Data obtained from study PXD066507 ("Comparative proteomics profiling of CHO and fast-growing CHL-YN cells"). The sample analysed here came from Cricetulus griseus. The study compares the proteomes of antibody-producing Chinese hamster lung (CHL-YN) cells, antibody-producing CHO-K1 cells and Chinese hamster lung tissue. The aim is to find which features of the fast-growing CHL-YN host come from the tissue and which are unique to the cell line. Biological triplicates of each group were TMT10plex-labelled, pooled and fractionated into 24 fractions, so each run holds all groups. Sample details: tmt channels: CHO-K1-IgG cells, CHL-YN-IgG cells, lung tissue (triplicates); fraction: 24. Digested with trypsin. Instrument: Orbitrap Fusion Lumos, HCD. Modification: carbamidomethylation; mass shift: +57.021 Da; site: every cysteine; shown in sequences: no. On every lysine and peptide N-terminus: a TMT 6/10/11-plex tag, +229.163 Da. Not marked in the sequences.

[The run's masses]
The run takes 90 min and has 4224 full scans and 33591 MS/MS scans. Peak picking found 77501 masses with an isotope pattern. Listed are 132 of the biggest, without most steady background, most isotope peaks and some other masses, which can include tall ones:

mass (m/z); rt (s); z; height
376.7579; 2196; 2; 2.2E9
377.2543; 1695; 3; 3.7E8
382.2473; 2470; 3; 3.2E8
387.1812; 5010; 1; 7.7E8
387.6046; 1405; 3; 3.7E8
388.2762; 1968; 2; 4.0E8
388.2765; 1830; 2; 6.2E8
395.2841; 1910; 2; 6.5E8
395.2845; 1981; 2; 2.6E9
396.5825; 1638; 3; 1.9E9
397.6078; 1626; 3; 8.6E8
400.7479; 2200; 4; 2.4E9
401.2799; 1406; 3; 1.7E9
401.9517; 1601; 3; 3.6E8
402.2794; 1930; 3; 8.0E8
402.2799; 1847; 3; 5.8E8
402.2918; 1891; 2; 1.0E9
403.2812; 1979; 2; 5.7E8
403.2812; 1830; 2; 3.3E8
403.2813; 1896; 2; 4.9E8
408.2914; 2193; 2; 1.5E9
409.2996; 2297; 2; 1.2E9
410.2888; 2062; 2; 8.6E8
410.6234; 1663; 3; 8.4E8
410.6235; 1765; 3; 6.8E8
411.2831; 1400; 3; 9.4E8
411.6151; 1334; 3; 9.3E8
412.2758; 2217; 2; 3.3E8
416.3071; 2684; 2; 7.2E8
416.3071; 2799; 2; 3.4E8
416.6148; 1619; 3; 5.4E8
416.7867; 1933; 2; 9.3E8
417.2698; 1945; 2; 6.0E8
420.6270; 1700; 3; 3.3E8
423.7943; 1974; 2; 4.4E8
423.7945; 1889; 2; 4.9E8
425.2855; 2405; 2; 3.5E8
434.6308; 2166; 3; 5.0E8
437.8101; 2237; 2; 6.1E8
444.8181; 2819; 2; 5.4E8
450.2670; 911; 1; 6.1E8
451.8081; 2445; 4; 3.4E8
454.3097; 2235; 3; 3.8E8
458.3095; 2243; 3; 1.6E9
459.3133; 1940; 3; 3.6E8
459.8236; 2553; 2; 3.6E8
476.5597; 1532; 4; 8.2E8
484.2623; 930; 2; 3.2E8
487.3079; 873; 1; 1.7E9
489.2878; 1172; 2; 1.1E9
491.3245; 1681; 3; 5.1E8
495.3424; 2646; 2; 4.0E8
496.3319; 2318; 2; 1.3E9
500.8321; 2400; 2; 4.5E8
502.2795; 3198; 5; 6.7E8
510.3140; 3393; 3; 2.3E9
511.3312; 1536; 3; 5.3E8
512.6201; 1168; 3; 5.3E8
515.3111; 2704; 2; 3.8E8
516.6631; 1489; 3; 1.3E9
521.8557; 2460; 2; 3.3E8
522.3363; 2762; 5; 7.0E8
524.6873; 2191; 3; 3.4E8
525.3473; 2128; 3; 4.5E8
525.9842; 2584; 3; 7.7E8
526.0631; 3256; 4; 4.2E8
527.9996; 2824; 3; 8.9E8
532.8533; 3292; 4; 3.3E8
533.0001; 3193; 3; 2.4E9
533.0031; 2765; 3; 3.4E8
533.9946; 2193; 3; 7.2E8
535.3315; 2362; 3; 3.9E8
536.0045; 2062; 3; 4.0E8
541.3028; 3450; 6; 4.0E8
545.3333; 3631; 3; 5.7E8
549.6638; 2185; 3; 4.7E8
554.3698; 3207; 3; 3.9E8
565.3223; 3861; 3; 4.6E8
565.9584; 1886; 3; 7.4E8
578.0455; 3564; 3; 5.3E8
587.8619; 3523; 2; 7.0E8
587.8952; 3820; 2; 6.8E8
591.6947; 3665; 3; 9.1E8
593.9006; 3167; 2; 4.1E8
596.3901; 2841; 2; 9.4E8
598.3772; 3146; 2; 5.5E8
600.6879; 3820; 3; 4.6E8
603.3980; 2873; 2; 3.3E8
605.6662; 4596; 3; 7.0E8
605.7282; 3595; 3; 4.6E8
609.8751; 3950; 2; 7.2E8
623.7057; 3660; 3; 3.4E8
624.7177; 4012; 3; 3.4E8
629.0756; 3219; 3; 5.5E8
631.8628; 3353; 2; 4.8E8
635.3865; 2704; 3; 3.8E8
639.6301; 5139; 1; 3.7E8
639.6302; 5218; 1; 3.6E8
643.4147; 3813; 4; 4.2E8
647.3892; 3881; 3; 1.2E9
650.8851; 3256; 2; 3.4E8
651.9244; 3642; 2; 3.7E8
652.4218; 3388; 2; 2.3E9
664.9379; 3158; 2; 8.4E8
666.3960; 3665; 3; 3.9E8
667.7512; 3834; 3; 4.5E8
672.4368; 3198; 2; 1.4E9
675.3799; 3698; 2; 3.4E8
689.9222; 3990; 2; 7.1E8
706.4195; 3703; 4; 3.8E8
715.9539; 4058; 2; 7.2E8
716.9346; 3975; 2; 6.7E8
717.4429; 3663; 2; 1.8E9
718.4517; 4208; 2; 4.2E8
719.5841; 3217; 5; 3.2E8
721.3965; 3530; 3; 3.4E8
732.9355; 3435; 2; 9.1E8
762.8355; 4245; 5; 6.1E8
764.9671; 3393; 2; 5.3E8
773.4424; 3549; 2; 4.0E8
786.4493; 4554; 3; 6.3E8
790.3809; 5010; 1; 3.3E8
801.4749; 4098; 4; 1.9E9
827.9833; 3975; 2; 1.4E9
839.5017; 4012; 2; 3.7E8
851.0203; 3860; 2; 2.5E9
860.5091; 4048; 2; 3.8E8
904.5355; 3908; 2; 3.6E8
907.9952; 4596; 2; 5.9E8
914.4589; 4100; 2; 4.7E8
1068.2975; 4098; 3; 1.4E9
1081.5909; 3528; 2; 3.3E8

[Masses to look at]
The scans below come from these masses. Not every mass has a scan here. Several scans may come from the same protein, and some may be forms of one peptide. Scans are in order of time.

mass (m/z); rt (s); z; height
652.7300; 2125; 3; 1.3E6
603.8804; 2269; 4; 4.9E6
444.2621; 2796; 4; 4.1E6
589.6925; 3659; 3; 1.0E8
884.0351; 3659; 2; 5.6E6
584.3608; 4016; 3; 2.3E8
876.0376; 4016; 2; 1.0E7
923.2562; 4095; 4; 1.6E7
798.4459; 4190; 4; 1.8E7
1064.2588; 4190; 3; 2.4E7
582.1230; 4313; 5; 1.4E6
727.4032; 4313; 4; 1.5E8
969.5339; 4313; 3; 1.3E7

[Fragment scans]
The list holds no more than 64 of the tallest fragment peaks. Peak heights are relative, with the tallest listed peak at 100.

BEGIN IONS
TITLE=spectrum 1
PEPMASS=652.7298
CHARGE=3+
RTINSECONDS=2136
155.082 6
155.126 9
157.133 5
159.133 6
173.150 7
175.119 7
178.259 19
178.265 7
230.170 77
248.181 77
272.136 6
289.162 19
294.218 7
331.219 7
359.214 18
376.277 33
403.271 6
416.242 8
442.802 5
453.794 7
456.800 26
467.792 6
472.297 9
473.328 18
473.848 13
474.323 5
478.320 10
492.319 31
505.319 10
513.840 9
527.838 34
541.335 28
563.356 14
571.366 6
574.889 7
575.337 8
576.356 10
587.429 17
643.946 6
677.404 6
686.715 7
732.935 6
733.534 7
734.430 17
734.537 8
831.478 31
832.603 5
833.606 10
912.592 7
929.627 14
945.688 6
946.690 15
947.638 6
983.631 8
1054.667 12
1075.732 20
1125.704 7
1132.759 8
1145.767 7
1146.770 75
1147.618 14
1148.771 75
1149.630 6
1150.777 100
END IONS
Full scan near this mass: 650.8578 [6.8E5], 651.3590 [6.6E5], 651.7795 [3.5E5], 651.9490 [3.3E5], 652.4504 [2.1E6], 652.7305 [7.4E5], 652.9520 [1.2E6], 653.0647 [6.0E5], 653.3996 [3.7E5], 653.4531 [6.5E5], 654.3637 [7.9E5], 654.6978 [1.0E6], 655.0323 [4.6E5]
Matched peaks:
376.277	y1+ +K
505.319	y2+ +E
576.356	y3+ +A
677.404	y4+ +T
734.430	y5+ +G
831.478	y6+ +P
416.242	y6++
587.429	b1+ +K
294.218	b1++
912.592	b4+ +PVE
456.800	b4++
983.631	b5+ +A
492.319	b5++
1054.667	b6+ +A
527.838	b6++
1125.704	b7+ +A
563.356	b7++
230.170	tag ion
Sequence: KPVEAAAPGTAEK
Confidence: 99%
Protein: Serpin H1 (A0A8C2N2D8)

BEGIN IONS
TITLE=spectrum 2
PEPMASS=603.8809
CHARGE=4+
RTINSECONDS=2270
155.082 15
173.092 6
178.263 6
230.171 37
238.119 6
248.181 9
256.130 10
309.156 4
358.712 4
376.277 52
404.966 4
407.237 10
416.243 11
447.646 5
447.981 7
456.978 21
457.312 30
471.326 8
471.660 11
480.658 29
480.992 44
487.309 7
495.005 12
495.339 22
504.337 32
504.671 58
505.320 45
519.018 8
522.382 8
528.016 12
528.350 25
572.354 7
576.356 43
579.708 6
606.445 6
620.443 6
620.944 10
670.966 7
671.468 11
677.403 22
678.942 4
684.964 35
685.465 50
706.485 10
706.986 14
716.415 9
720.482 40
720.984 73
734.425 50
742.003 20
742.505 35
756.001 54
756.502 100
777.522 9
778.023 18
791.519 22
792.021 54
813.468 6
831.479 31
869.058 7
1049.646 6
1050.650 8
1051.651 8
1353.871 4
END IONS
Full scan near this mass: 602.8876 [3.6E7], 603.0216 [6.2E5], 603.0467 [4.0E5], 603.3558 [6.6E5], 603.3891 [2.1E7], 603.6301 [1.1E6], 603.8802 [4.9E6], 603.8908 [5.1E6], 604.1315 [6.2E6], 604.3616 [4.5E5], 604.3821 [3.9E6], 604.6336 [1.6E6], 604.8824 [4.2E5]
Relative to scan 1, the neutral mass is about 456.33 Da heavier. The peaks in common include scan 1's y1+, y2+, y3+, y4+, y5+, y6+ and y6++. Shifted by that mass, divided by the ion's charge: that scan's b1++ to 522.382 (b3++ here), b4++ to 684.964 (b6++ here), b5++ to 720.482 (b7++ here), b6++ to 756.001 (b8++ here), b7++ to 791.519 (b9++ here).
Matched peaks:
376.277	y1+ +K
505.320	y2+ +E
576.356	y3+ +A
677.403	y4+ +T
734.425	y5+ +G
831.479	y6+ +P
416.243	y6++
522.382	b3++ +VKK
620.443	b5++ +PV
684.964	b6++ +E
456.978	b6+++
720.482	b7++ +A
480.658	b7+++
756.001	b8++ +A
504.337	b8+++
791.519	b9++ +A
528.016	b9+++
487.309	y2-H2O+
716.415	y5-H2O+
358.712	y5-H2O++
813.468	y6-H2O+
407.237	y6-H2O++
155.082	internal PG
173.092	internal TA
238.119	internal PGT-H2O
256.130	internal PGT
230.171	tag ion
457.312	b6+++ isotope
480.992	b7+++ isotope
504.671	b8+++ isotope
685.465	b6++ isotope
Sequence: VKKPVEAAAPGTAEK
Confidence: 99%
Protein: Serpin H1 (A0A8C2N2D8)

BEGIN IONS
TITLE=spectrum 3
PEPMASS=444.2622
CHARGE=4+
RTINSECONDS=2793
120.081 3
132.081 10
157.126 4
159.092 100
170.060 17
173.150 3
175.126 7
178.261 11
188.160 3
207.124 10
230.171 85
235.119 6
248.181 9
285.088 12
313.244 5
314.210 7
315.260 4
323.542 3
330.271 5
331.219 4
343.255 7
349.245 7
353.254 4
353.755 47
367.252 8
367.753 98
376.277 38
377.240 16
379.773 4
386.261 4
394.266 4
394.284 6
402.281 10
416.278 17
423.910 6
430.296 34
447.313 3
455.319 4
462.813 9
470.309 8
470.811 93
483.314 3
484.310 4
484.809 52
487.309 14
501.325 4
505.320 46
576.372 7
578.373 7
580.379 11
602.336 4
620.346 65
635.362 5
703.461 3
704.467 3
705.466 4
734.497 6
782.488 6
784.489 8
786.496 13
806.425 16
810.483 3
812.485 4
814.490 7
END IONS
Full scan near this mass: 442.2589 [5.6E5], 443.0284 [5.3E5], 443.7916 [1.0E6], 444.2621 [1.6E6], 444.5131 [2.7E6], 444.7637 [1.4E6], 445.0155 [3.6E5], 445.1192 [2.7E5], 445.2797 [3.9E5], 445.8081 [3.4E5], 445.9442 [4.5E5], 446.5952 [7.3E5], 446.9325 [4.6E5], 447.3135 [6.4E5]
Matched peaks:
376.277	y1+ +K
505.320	y2+ +E
620.346	y3+ +D
806.425	y4+ +W
377.240	b1+ +F
734.497	b2+ +K
367.753	b2++
416.278	b3++ +P
484.809	b4++ +H
323.542	b4+++
635.362	b6++ +WD
423.910	b6+++
487.309	y2-H2O+
602.336	y3-H2O+
349.245	a1+
207.124	internal PH-CO
235.119	internal PH
455.319	internal KP
120.081	imm(F)
159.092	imm(W)
230.171	tag ion
Sequence: FKPHWDEK
Confidence: 99%
Protein: Serpin H1 (A0A8C2N2D8)

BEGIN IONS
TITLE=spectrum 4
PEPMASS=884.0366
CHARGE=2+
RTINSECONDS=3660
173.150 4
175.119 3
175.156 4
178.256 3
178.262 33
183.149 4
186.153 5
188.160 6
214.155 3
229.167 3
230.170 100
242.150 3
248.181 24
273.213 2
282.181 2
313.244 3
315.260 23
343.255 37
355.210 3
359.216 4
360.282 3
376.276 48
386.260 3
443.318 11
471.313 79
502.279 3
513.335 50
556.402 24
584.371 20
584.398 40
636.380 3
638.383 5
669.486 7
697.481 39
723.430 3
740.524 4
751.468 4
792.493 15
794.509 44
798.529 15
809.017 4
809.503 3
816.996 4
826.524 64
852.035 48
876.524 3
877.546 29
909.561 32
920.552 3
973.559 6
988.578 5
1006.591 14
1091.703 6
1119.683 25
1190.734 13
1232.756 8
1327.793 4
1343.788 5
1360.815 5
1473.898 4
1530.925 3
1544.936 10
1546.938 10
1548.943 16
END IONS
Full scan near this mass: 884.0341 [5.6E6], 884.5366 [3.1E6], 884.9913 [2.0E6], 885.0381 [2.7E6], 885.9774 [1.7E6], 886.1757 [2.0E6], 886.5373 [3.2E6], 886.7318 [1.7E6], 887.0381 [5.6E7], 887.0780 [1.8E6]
Matched peaks:
376.276	y1+ +K
513.335	y2+ +H
584.371	y3+ +A
794.509	y5+ +PL
343.255	b1+ +L
471.313	b2+ +Q
584.398	b3+ +I
697.481	b4+ +L
826.524	b5+ +E
973.559	b6+ +M(ox)
877.546	y6-CH4SO+
1006.591	y7-CH4SO+
1232.756	y9-CH4SO+
1360.815	y10-CH4SO+
809.503	b5-NH3+
909.561	b6-CH4SO+
1190.734	b9-CH4SO+
1327.793	b10-CH4SO+
315.260	a1+
443.318	a2+
556.402	a3+
669.486	a4+
798.529	a5+
852.035	parent-CH4SO++
214.155	internal QI-CO
242.150	internal QI
282.181	internal PLA
230.170	tag ion
Sequence: LQILEM(ox)PLAHK
Confidence: 99%
Protein: Serpin H1 (A0A8C2N2D8)

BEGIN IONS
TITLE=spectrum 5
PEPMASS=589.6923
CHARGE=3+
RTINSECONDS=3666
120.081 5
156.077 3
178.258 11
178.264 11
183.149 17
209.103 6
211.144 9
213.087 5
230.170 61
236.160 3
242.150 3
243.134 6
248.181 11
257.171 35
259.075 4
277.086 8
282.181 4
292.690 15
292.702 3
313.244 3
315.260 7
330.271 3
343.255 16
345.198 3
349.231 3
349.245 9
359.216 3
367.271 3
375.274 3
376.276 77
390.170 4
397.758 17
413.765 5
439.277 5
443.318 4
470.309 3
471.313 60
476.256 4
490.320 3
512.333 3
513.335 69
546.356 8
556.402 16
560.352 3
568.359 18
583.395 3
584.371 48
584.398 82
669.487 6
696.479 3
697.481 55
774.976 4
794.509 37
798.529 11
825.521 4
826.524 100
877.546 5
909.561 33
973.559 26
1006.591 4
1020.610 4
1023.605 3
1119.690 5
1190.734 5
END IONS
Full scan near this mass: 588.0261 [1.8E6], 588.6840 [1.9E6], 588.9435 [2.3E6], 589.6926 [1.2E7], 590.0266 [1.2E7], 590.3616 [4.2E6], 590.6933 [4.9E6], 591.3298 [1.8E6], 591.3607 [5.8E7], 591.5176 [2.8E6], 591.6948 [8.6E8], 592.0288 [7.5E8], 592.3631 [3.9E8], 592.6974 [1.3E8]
Same neutral mass as scan 4, at another charge and at about the same time. The peaks in common include scan 4's b3+, b4+, b5+, b6+, y1+, y2+, y3+ and y5+.
Matched peaks:
376.276	y1+ +K
513.335	y2+ +H
257.171	y2++
584.371	y3+ +A
292.690	y3++
349.231	y4++ +L
794.509	y5+ +P
397.758	y5++
343.255	b1+ +L
471.313	b2+ +Q
584.398	b3+ +I
697.481	b4+ +L
826.524	b5+ +E
973.559	b6+ +M(ox)
877.546	y6-CH4SO+
1006.591	y7-CH4SO+
909.561	b6-CH4SO+
1119.690	b8-CH4SO+
1190.734	b9-CH4SO+
315.260	a1+
443.318	a2+
556.402	a3+
669.487	a4+
798.529	a5+
568.359	parent-CH4SO+++
183.149	internal PL-CO
209.103	internal AH
211.144	internal PL
242.150	internal QI
243.134	internal LE
259.075	internal EM(ox)-H2O
277.086	internal EM(ox)
282.181	internal PLA
390.170	internal LEM(ox)
230.170	tag ion
Sequence: LQILEM(ox)PLAHK
Confidence: 99%
Protein: Serpin H1 (A0A8C2N2D8)

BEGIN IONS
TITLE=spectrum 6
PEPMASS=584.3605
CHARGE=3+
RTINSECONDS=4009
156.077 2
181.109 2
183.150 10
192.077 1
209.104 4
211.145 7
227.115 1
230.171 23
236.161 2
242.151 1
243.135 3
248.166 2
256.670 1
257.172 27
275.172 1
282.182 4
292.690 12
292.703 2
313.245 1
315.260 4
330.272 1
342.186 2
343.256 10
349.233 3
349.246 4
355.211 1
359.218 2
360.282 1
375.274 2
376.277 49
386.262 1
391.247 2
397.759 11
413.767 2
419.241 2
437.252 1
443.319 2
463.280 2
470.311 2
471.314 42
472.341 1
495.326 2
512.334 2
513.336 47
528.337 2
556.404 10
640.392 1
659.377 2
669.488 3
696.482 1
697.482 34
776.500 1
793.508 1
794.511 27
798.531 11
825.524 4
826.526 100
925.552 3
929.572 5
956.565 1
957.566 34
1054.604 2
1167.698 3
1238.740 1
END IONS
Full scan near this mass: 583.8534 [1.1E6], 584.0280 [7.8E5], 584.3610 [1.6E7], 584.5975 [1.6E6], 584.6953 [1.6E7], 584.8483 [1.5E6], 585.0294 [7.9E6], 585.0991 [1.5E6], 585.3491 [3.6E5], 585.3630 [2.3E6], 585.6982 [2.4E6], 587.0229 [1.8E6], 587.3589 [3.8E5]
Against scan 5, the neutral mass is about 16.00 Da lighter. Shared peaks include scan 5's b5+, y1+, y2+, y2++, y3++, y4++, y5+ and y5++. Moved by the same mass: that scan's b6+ to 957.566.
Matched peaks:
376.277	y1+ +K
513.336	y2+ +H
257.172	y2++
292.690	y3++ +A
349.233	y4++ +L
794.511	y5+ +P
397.759	y5++
925.552	y6+ +M
463.280	y6++
343.256	b1+ +L
471.314	b2+ +Q
697.482	b4+ +IL
826.526	b5+ +E
957.566	b6+ +M
1167.698	b8+ +PL
1238.740	b9+ +A
495.326	y2-H2O+
315.260	a1+
443.319	a2+
556.404	a3+
669.488	a4+
798.531	a5+
929.572	a6+
181.109	internal AH-CO
183.150	internal PL-CO
209.104	internal AH
211.145	internal PL
242.151	internal QI
243.135	internal LE
282.182	internal PLA
342.186	internal MPL
419.241	internal PLAH
230.171	tag ion
Sequence: LQILEMPLAHK
Confidence: 99%
Protein: Serpin H1 (A0A8C2N2D8)

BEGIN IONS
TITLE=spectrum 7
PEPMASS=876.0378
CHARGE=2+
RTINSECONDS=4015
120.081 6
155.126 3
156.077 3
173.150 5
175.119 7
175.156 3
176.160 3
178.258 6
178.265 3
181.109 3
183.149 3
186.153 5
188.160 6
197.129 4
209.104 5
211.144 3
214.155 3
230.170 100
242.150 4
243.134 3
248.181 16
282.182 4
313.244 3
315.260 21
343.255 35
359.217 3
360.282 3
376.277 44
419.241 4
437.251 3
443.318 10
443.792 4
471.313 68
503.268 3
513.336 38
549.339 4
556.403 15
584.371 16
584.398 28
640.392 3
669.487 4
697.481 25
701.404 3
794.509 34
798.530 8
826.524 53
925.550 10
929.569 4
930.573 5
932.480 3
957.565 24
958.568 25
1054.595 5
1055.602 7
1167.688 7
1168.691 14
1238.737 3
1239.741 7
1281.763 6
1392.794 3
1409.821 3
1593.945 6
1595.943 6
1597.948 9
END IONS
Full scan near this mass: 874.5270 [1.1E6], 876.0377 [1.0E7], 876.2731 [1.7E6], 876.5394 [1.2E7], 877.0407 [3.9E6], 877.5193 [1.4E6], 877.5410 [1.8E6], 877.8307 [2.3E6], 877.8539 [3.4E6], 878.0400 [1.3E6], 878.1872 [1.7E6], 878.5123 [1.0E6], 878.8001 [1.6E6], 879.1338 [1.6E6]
The same neutral mass as scan 6, at another charge and at about the same time. Recurring here: scan 6's b4+, b5+, b6+, b9+, y1+, y2+, y5+ and y6+.
Matched peaks:
376.277	y1+ +K
513.336	y2+ +H
584.371	y3+ +A
794.509	y5+ +PL
925.550	y6+ +M
1054.595	y7+ +E
343.255	b1+ +L
471.313	b2+ +Q
584.398	b3+ +I
697.481	b4+ +L
826.524	b5+ +E
957.565	b6+ +M
1238.737	b9+ +PLA
315.260	a1+
443.318	a2+
556.403	a3+
669.487	a4+
798.530	a5+
929.569	a6+
181.109	internal AH-CO
183.149	internal PL-CO
209.104	internal AH
211.144	internal PL
214.155	internal QI-CO
242.150	internal QI
243.134	internal LE
282.182	internal PLA
419.241	internal PLAH
230.170	tag ion
958.568	b6+ isotope
Sequence: LQILEMPLAHK
Confidence: 99%
Protein: Serpin H1 (A0A8C2N2D8)

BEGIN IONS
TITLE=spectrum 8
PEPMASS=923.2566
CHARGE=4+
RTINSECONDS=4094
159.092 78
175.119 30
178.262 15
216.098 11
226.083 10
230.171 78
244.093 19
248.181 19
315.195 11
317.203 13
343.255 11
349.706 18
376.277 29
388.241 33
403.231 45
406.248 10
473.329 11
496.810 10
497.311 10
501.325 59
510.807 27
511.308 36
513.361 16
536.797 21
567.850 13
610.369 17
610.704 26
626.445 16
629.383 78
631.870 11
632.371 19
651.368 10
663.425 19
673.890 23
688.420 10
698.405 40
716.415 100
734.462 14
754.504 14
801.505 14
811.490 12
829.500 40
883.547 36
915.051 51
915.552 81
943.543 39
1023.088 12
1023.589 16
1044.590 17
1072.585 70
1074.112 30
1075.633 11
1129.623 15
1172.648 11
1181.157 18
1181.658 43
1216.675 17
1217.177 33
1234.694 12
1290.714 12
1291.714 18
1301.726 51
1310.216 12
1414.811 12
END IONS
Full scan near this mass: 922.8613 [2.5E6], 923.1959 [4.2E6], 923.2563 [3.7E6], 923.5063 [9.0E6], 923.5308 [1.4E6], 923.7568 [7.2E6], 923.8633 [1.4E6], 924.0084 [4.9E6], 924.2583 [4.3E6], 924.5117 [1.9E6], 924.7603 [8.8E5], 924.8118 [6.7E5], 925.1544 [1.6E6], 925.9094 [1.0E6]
Matched peaks:
175.119	y1+ +R
403.231	y3+ +VE
1075.633	y7+
1301.726	y9+ +PE
651.368	y9++
1414.811	y10+ +L
915.051	y12++ +GK
610.369	y12+++
1023.088	y14++ +TD
1181.157	y17++ +SQT
1216.675	y18++ +A
317.203	b1+ +S
388.241	b2+ +A
501.325	b3+ +L
629.383	b4+ +Q
716.415	b5+ +S
829.500	b6+ +I
943.543	b7+ +N
1072.585	b8+ +E
1129.623	b25+++
698.405	b5-H2O+
811.490	b6-H2O+
473.329	a3+
688.420	a5+
801.505	a6+
915.552	a7+
1044.590	a8+
216.098	internal QS
226.083	internal NE-H2O
244.093	internal NE
159.092	imm(W)
230.171	tag ion
610.704	y12+++ isotope
1023.589	y14++ isotope
1181.658	y17++ isotope
1217.177	y18++ isotope
Sequence: SALQSINEWASQTTDGKLPEVTKDVER
Confidence: 99%
Protein: Serpin H1 (A0A8C2N2D8)

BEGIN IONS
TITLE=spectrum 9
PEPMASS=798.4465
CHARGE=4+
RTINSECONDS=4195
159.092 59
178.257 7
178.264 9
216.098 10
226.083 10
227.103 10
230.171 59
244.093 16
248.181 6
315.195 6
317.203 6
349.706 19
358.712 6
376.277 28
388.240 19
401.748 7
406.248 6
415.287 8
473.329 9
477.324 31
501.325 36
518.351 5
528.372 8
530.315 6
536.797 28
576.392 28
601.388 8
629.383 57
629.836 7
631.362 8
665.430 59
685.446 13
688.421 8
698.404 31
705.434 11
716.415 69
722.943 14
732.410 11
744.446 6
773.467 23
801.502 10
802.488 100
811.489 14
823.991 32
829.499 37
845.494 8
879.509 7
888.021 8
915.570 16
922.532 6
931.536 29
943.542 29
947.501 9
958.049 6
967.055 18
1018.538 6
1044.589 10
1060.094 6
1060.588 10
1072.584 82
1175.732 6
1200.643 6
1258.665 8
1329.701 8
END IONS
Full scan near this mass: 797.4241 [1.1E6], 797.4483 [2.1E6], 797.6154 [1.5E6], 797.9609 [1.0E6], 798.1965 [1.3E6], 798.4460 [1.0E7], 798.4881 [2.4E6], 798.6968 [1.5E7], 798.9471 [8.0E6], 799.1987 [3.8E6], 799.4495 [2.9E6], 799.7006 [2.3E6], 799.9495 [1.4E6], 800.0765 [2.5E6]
Relative to scan 8, the neutral mass is about 499.24 Da lighter. The peaks in common include scan 8's b1+, b2+, b3+, b4+, b5+, b6+, b7+ and b8+. Moved by the same mass, divided by the ion's charge: that scan's y7+ to 576.392 (y3+ here), y9+ to 802.488 (y5+ here), y9++ to 401.748 (y5++ here), y10+ to 915.570 (y6+ here), y12++ to 665.430 (y8++ here).
Matched peaks:
376.277	y1+ +K
477.324	y2+ +T
576.392	y3+ +V
705.434	y4+ +E
802.488	y5+ +P
401.748	y5++
915.570	y6+ +L
665.430	y8++ +GK
722.943	y9++ +D
773.467	y10++ +T
823.991	y11++ +T
888.021	y12++ +Q
931.536	y13++ +S
967.055	y14++ +A
1060.094	y15++ +W
317.203	b1+ +S
388.240	b2+ +A
501.325	b3+ +L
629.383	b4+ +Q
716.415	b5+ +S
829.499	b6+ +I
943.542	b7+ +N
1072.584	b8+ +E
1258.665	b9+ +W
1329.701	b10+ +A
879.509	y12-NH3++
922.532	y13-H2O++
958.049	y14-H2O++
698.404	b5-H2O+
811.489	b6-H2O+
473.329	a3+
601.388	a4+
688.421	a5+
801.502	a6+
1044.589	a8+
216.098	internal QS
226.083	internal NE-H2O
227.103	internal PE
244.093	internal NE
415.287	internal GK
528.372	internal GKL
530.315	internal DGK
631.362	internal TDGK
159.092	imm(W)
230.171	tag ion
1060.588	y15++ isotope
Sequence: SALQSINEWASQTTDGKLPEVTK
Confidence: 99%
Protein: Serpin H1 (A0A8C2N2D8)

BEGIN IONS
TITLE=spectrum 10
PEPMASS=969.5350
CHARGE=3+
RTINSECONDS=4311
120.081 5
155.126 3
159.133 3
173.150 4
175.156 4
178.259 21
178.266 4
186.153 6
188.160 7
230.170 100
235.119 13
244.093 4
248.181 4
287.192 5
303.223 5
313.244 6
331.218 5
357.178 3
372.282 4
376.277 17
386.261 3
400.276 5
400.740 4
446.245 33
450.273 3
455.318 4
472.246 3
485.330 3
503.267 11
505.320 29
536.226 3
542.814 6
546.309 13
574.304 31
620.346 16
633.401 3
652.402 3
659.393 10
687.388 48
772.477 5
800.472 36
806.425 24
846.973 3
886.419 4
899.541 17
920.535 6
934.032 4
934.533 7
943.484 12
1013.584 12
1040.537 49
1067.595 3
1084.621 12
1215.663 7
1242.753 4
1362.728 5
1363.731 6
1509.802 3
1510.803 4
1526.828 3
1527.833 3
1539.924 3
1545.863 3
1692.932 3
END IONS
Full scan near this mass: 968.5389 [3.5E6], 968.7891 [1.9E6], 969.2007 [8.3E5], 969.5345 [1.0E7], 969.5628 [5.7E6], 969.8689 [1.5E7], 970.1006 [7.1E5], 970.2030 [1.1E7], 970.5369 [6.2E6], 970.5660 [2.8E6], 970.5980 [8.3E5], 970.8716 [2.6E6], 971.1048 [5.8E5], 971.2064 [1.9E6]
Compared with scan 3, this peptide measures about 1132.56 Da heavier. Shared peaks include scan 3's y1+, y2+, y3+ and y4+. Moved by the same mass, divided by the ion's charge: that scan's b1+ to 1509.802 (b12+ here), b2++ to 934.032 (b13++ here).
Matched peaks:
376.277	y1+ +K
505.320	y2+ +E
620.346	y3+ +D
806.425	y4+ +W
943.484	y5+ +H
472.246	y5++
1040.537	y6+ +P
331.218	b1+ +T
446.245	b2+ +D
503.267	b3+ +G
574.304	b4+ +A
687.388	b5+ +L
800.472	b6+ +L
899.541	b7+ +V
1013.584	b8+ +N
1084.621	b9+ +A
1215.663	b10+ +M
1362.728	b11+ +F
1509.802	b12+ +F
934.032	b13++ +K
1527.833	y8-NH3+
1067.595	b9-NH3+
303.223	a1+
546.309	a4+
659.393	a5+
772.477	a6+
235.119	internal PH
244.093	internal DGA
357.178	internal DGAL
455.318	internal KP
536.226	internal PHWD
652.402	internal FFK
120.081	imm(F)
230.170	tag ion
934.533	b13++ isotope
1363.731	b11+ isotope
1510.803	b12+ isotope
Sequence: TDGALLVNAMFFKPHWDEK
Confidence: 99%
Protein: Serpin H1 (A0A8C2N2D8)

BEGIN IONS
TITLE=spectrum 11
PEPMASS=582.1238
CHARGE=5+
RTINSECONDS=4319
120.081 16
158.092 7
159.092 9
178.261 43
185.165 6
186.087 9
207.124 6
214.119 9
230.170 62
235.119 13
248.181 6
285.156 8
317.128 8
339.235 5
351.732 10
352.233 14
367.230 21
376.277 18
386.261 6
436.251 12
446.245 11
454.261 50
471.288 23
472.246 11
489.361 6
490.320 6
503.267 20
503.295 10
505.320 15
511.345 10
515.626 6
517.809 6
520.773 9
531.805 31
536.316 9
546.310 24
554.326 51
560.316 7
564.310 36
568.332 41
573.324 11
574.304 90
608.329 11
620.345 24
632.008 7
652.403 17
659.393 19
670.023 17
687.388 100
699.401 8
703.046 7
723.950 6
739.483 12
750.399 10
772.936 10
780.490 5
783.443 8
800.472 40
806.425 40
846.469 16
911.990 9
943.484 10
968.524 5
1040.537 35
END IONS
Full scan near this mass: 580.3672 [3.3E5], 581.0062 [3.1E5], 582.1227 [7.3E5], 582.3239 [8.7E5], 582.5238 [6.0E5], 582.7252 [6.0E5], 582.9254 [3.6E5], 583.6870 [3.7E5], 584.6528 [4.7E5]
The same neutral mass as scan 10, in a different charge state and at about the same time. Recurring here: that scan's b6+, y1+, y2+, y3+, y4+, y5+, y5++ and y6+.
Matched peaks:
376.277	y1+ +K
505.320	y2+ +E
620.345	y3+ +D
806.425	y4+ +W
943.484	y5+ +H
472.246	y5++
1040.537	y6+ +P
520.773	y6++
699.401	y7++ +K
772.936	y8++ +F
515.626	y8+++
846.469	y9++ +F
911.990	y10++ +M
608.329	y10+++
632.008	y11+++ +A
670.023	y12+++ +N
703.046	y13+++ +V
446.245	b2+ +TD
503.267	b3+ +G
574.304	b4+ +A
687.388	b5+ +L
800.472	b6+ +L
546.310	a4+
659.393	a5+
158.092	internal NA-CO
186.087	internal NA
207.124	internal PH-CO
214.119	internal VN
235.119	internal PH
285.156	internal VNA
317.128	internal NAM
652.403	internal FFK
783.443	internal MFFK
120.081	imm(F)
159.092	imm(W)
230.170	tag ion
Sequence: TDGALLVNAMFFKPHWDEK
Confidence: 99%
Protein: Serpin H1 (A0A8C2N2D8)

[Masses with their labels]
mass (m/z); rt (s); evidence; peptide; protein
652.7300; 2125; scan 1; KPVEAAAPGTAEK; Serpin H1 (A0A8C2N2D8)
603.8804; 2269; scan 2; VKKPVEAAAPGTAEK; Serpin H1 (A0A8C2N2D8)
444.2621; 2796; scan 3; FKPHWDEK; Serpin H1 (A0A8C2N2D8)
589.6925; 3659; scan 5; LQILEM(ox)PLAHK; Serpin H1 (A0A8C2N2D8)
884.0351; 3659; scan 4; LQILEM(ox)PLAHK; Serpin H1 (A0A8C2N2D8)
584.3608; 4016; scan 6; LQILEMPLAHK; Serpin H1 (A0A8C2N2D8)
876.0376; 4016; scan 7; LQILEMPLAHK; Serpin H1 (A0A8C2N2D8)
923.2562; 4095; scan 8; SALQSINEWASQTTDGKLPEVTKDVER; Serpin H1 (A0A8C2N2D8)
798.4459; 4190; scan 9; SALQSINEWASQTTDGKLPEVTK; Serpin H1 (A0A8C2N2D8)
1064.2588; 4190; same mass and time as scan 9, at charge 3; SALQSINEWASQTTDGKLPEVTK; Serpin H1 (A0A8C2N2D8)
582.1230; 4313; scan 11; TDGALLVNAMFFKPHWDEK; Serpin H1 (A0A8C2N2D8)
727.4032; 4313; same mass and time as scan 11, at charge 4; TDGALLVNAMFFKPHWDEK; Serpin H1 (A0A8C2N2D8)
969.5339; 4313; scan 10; TDGALLVNAMFFKPHWDEK; Serpin H1 (A0A8C2N2D8)

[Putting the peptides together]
- Scans 1, 2, 3, 4, 5, 6, 7, 8, 9, 10 and 11: 7 peptides of Serpin H1 (A0A8C2N2D8). These scans cover residues 20-34, 167-212 and 252-262 of its 417 residues.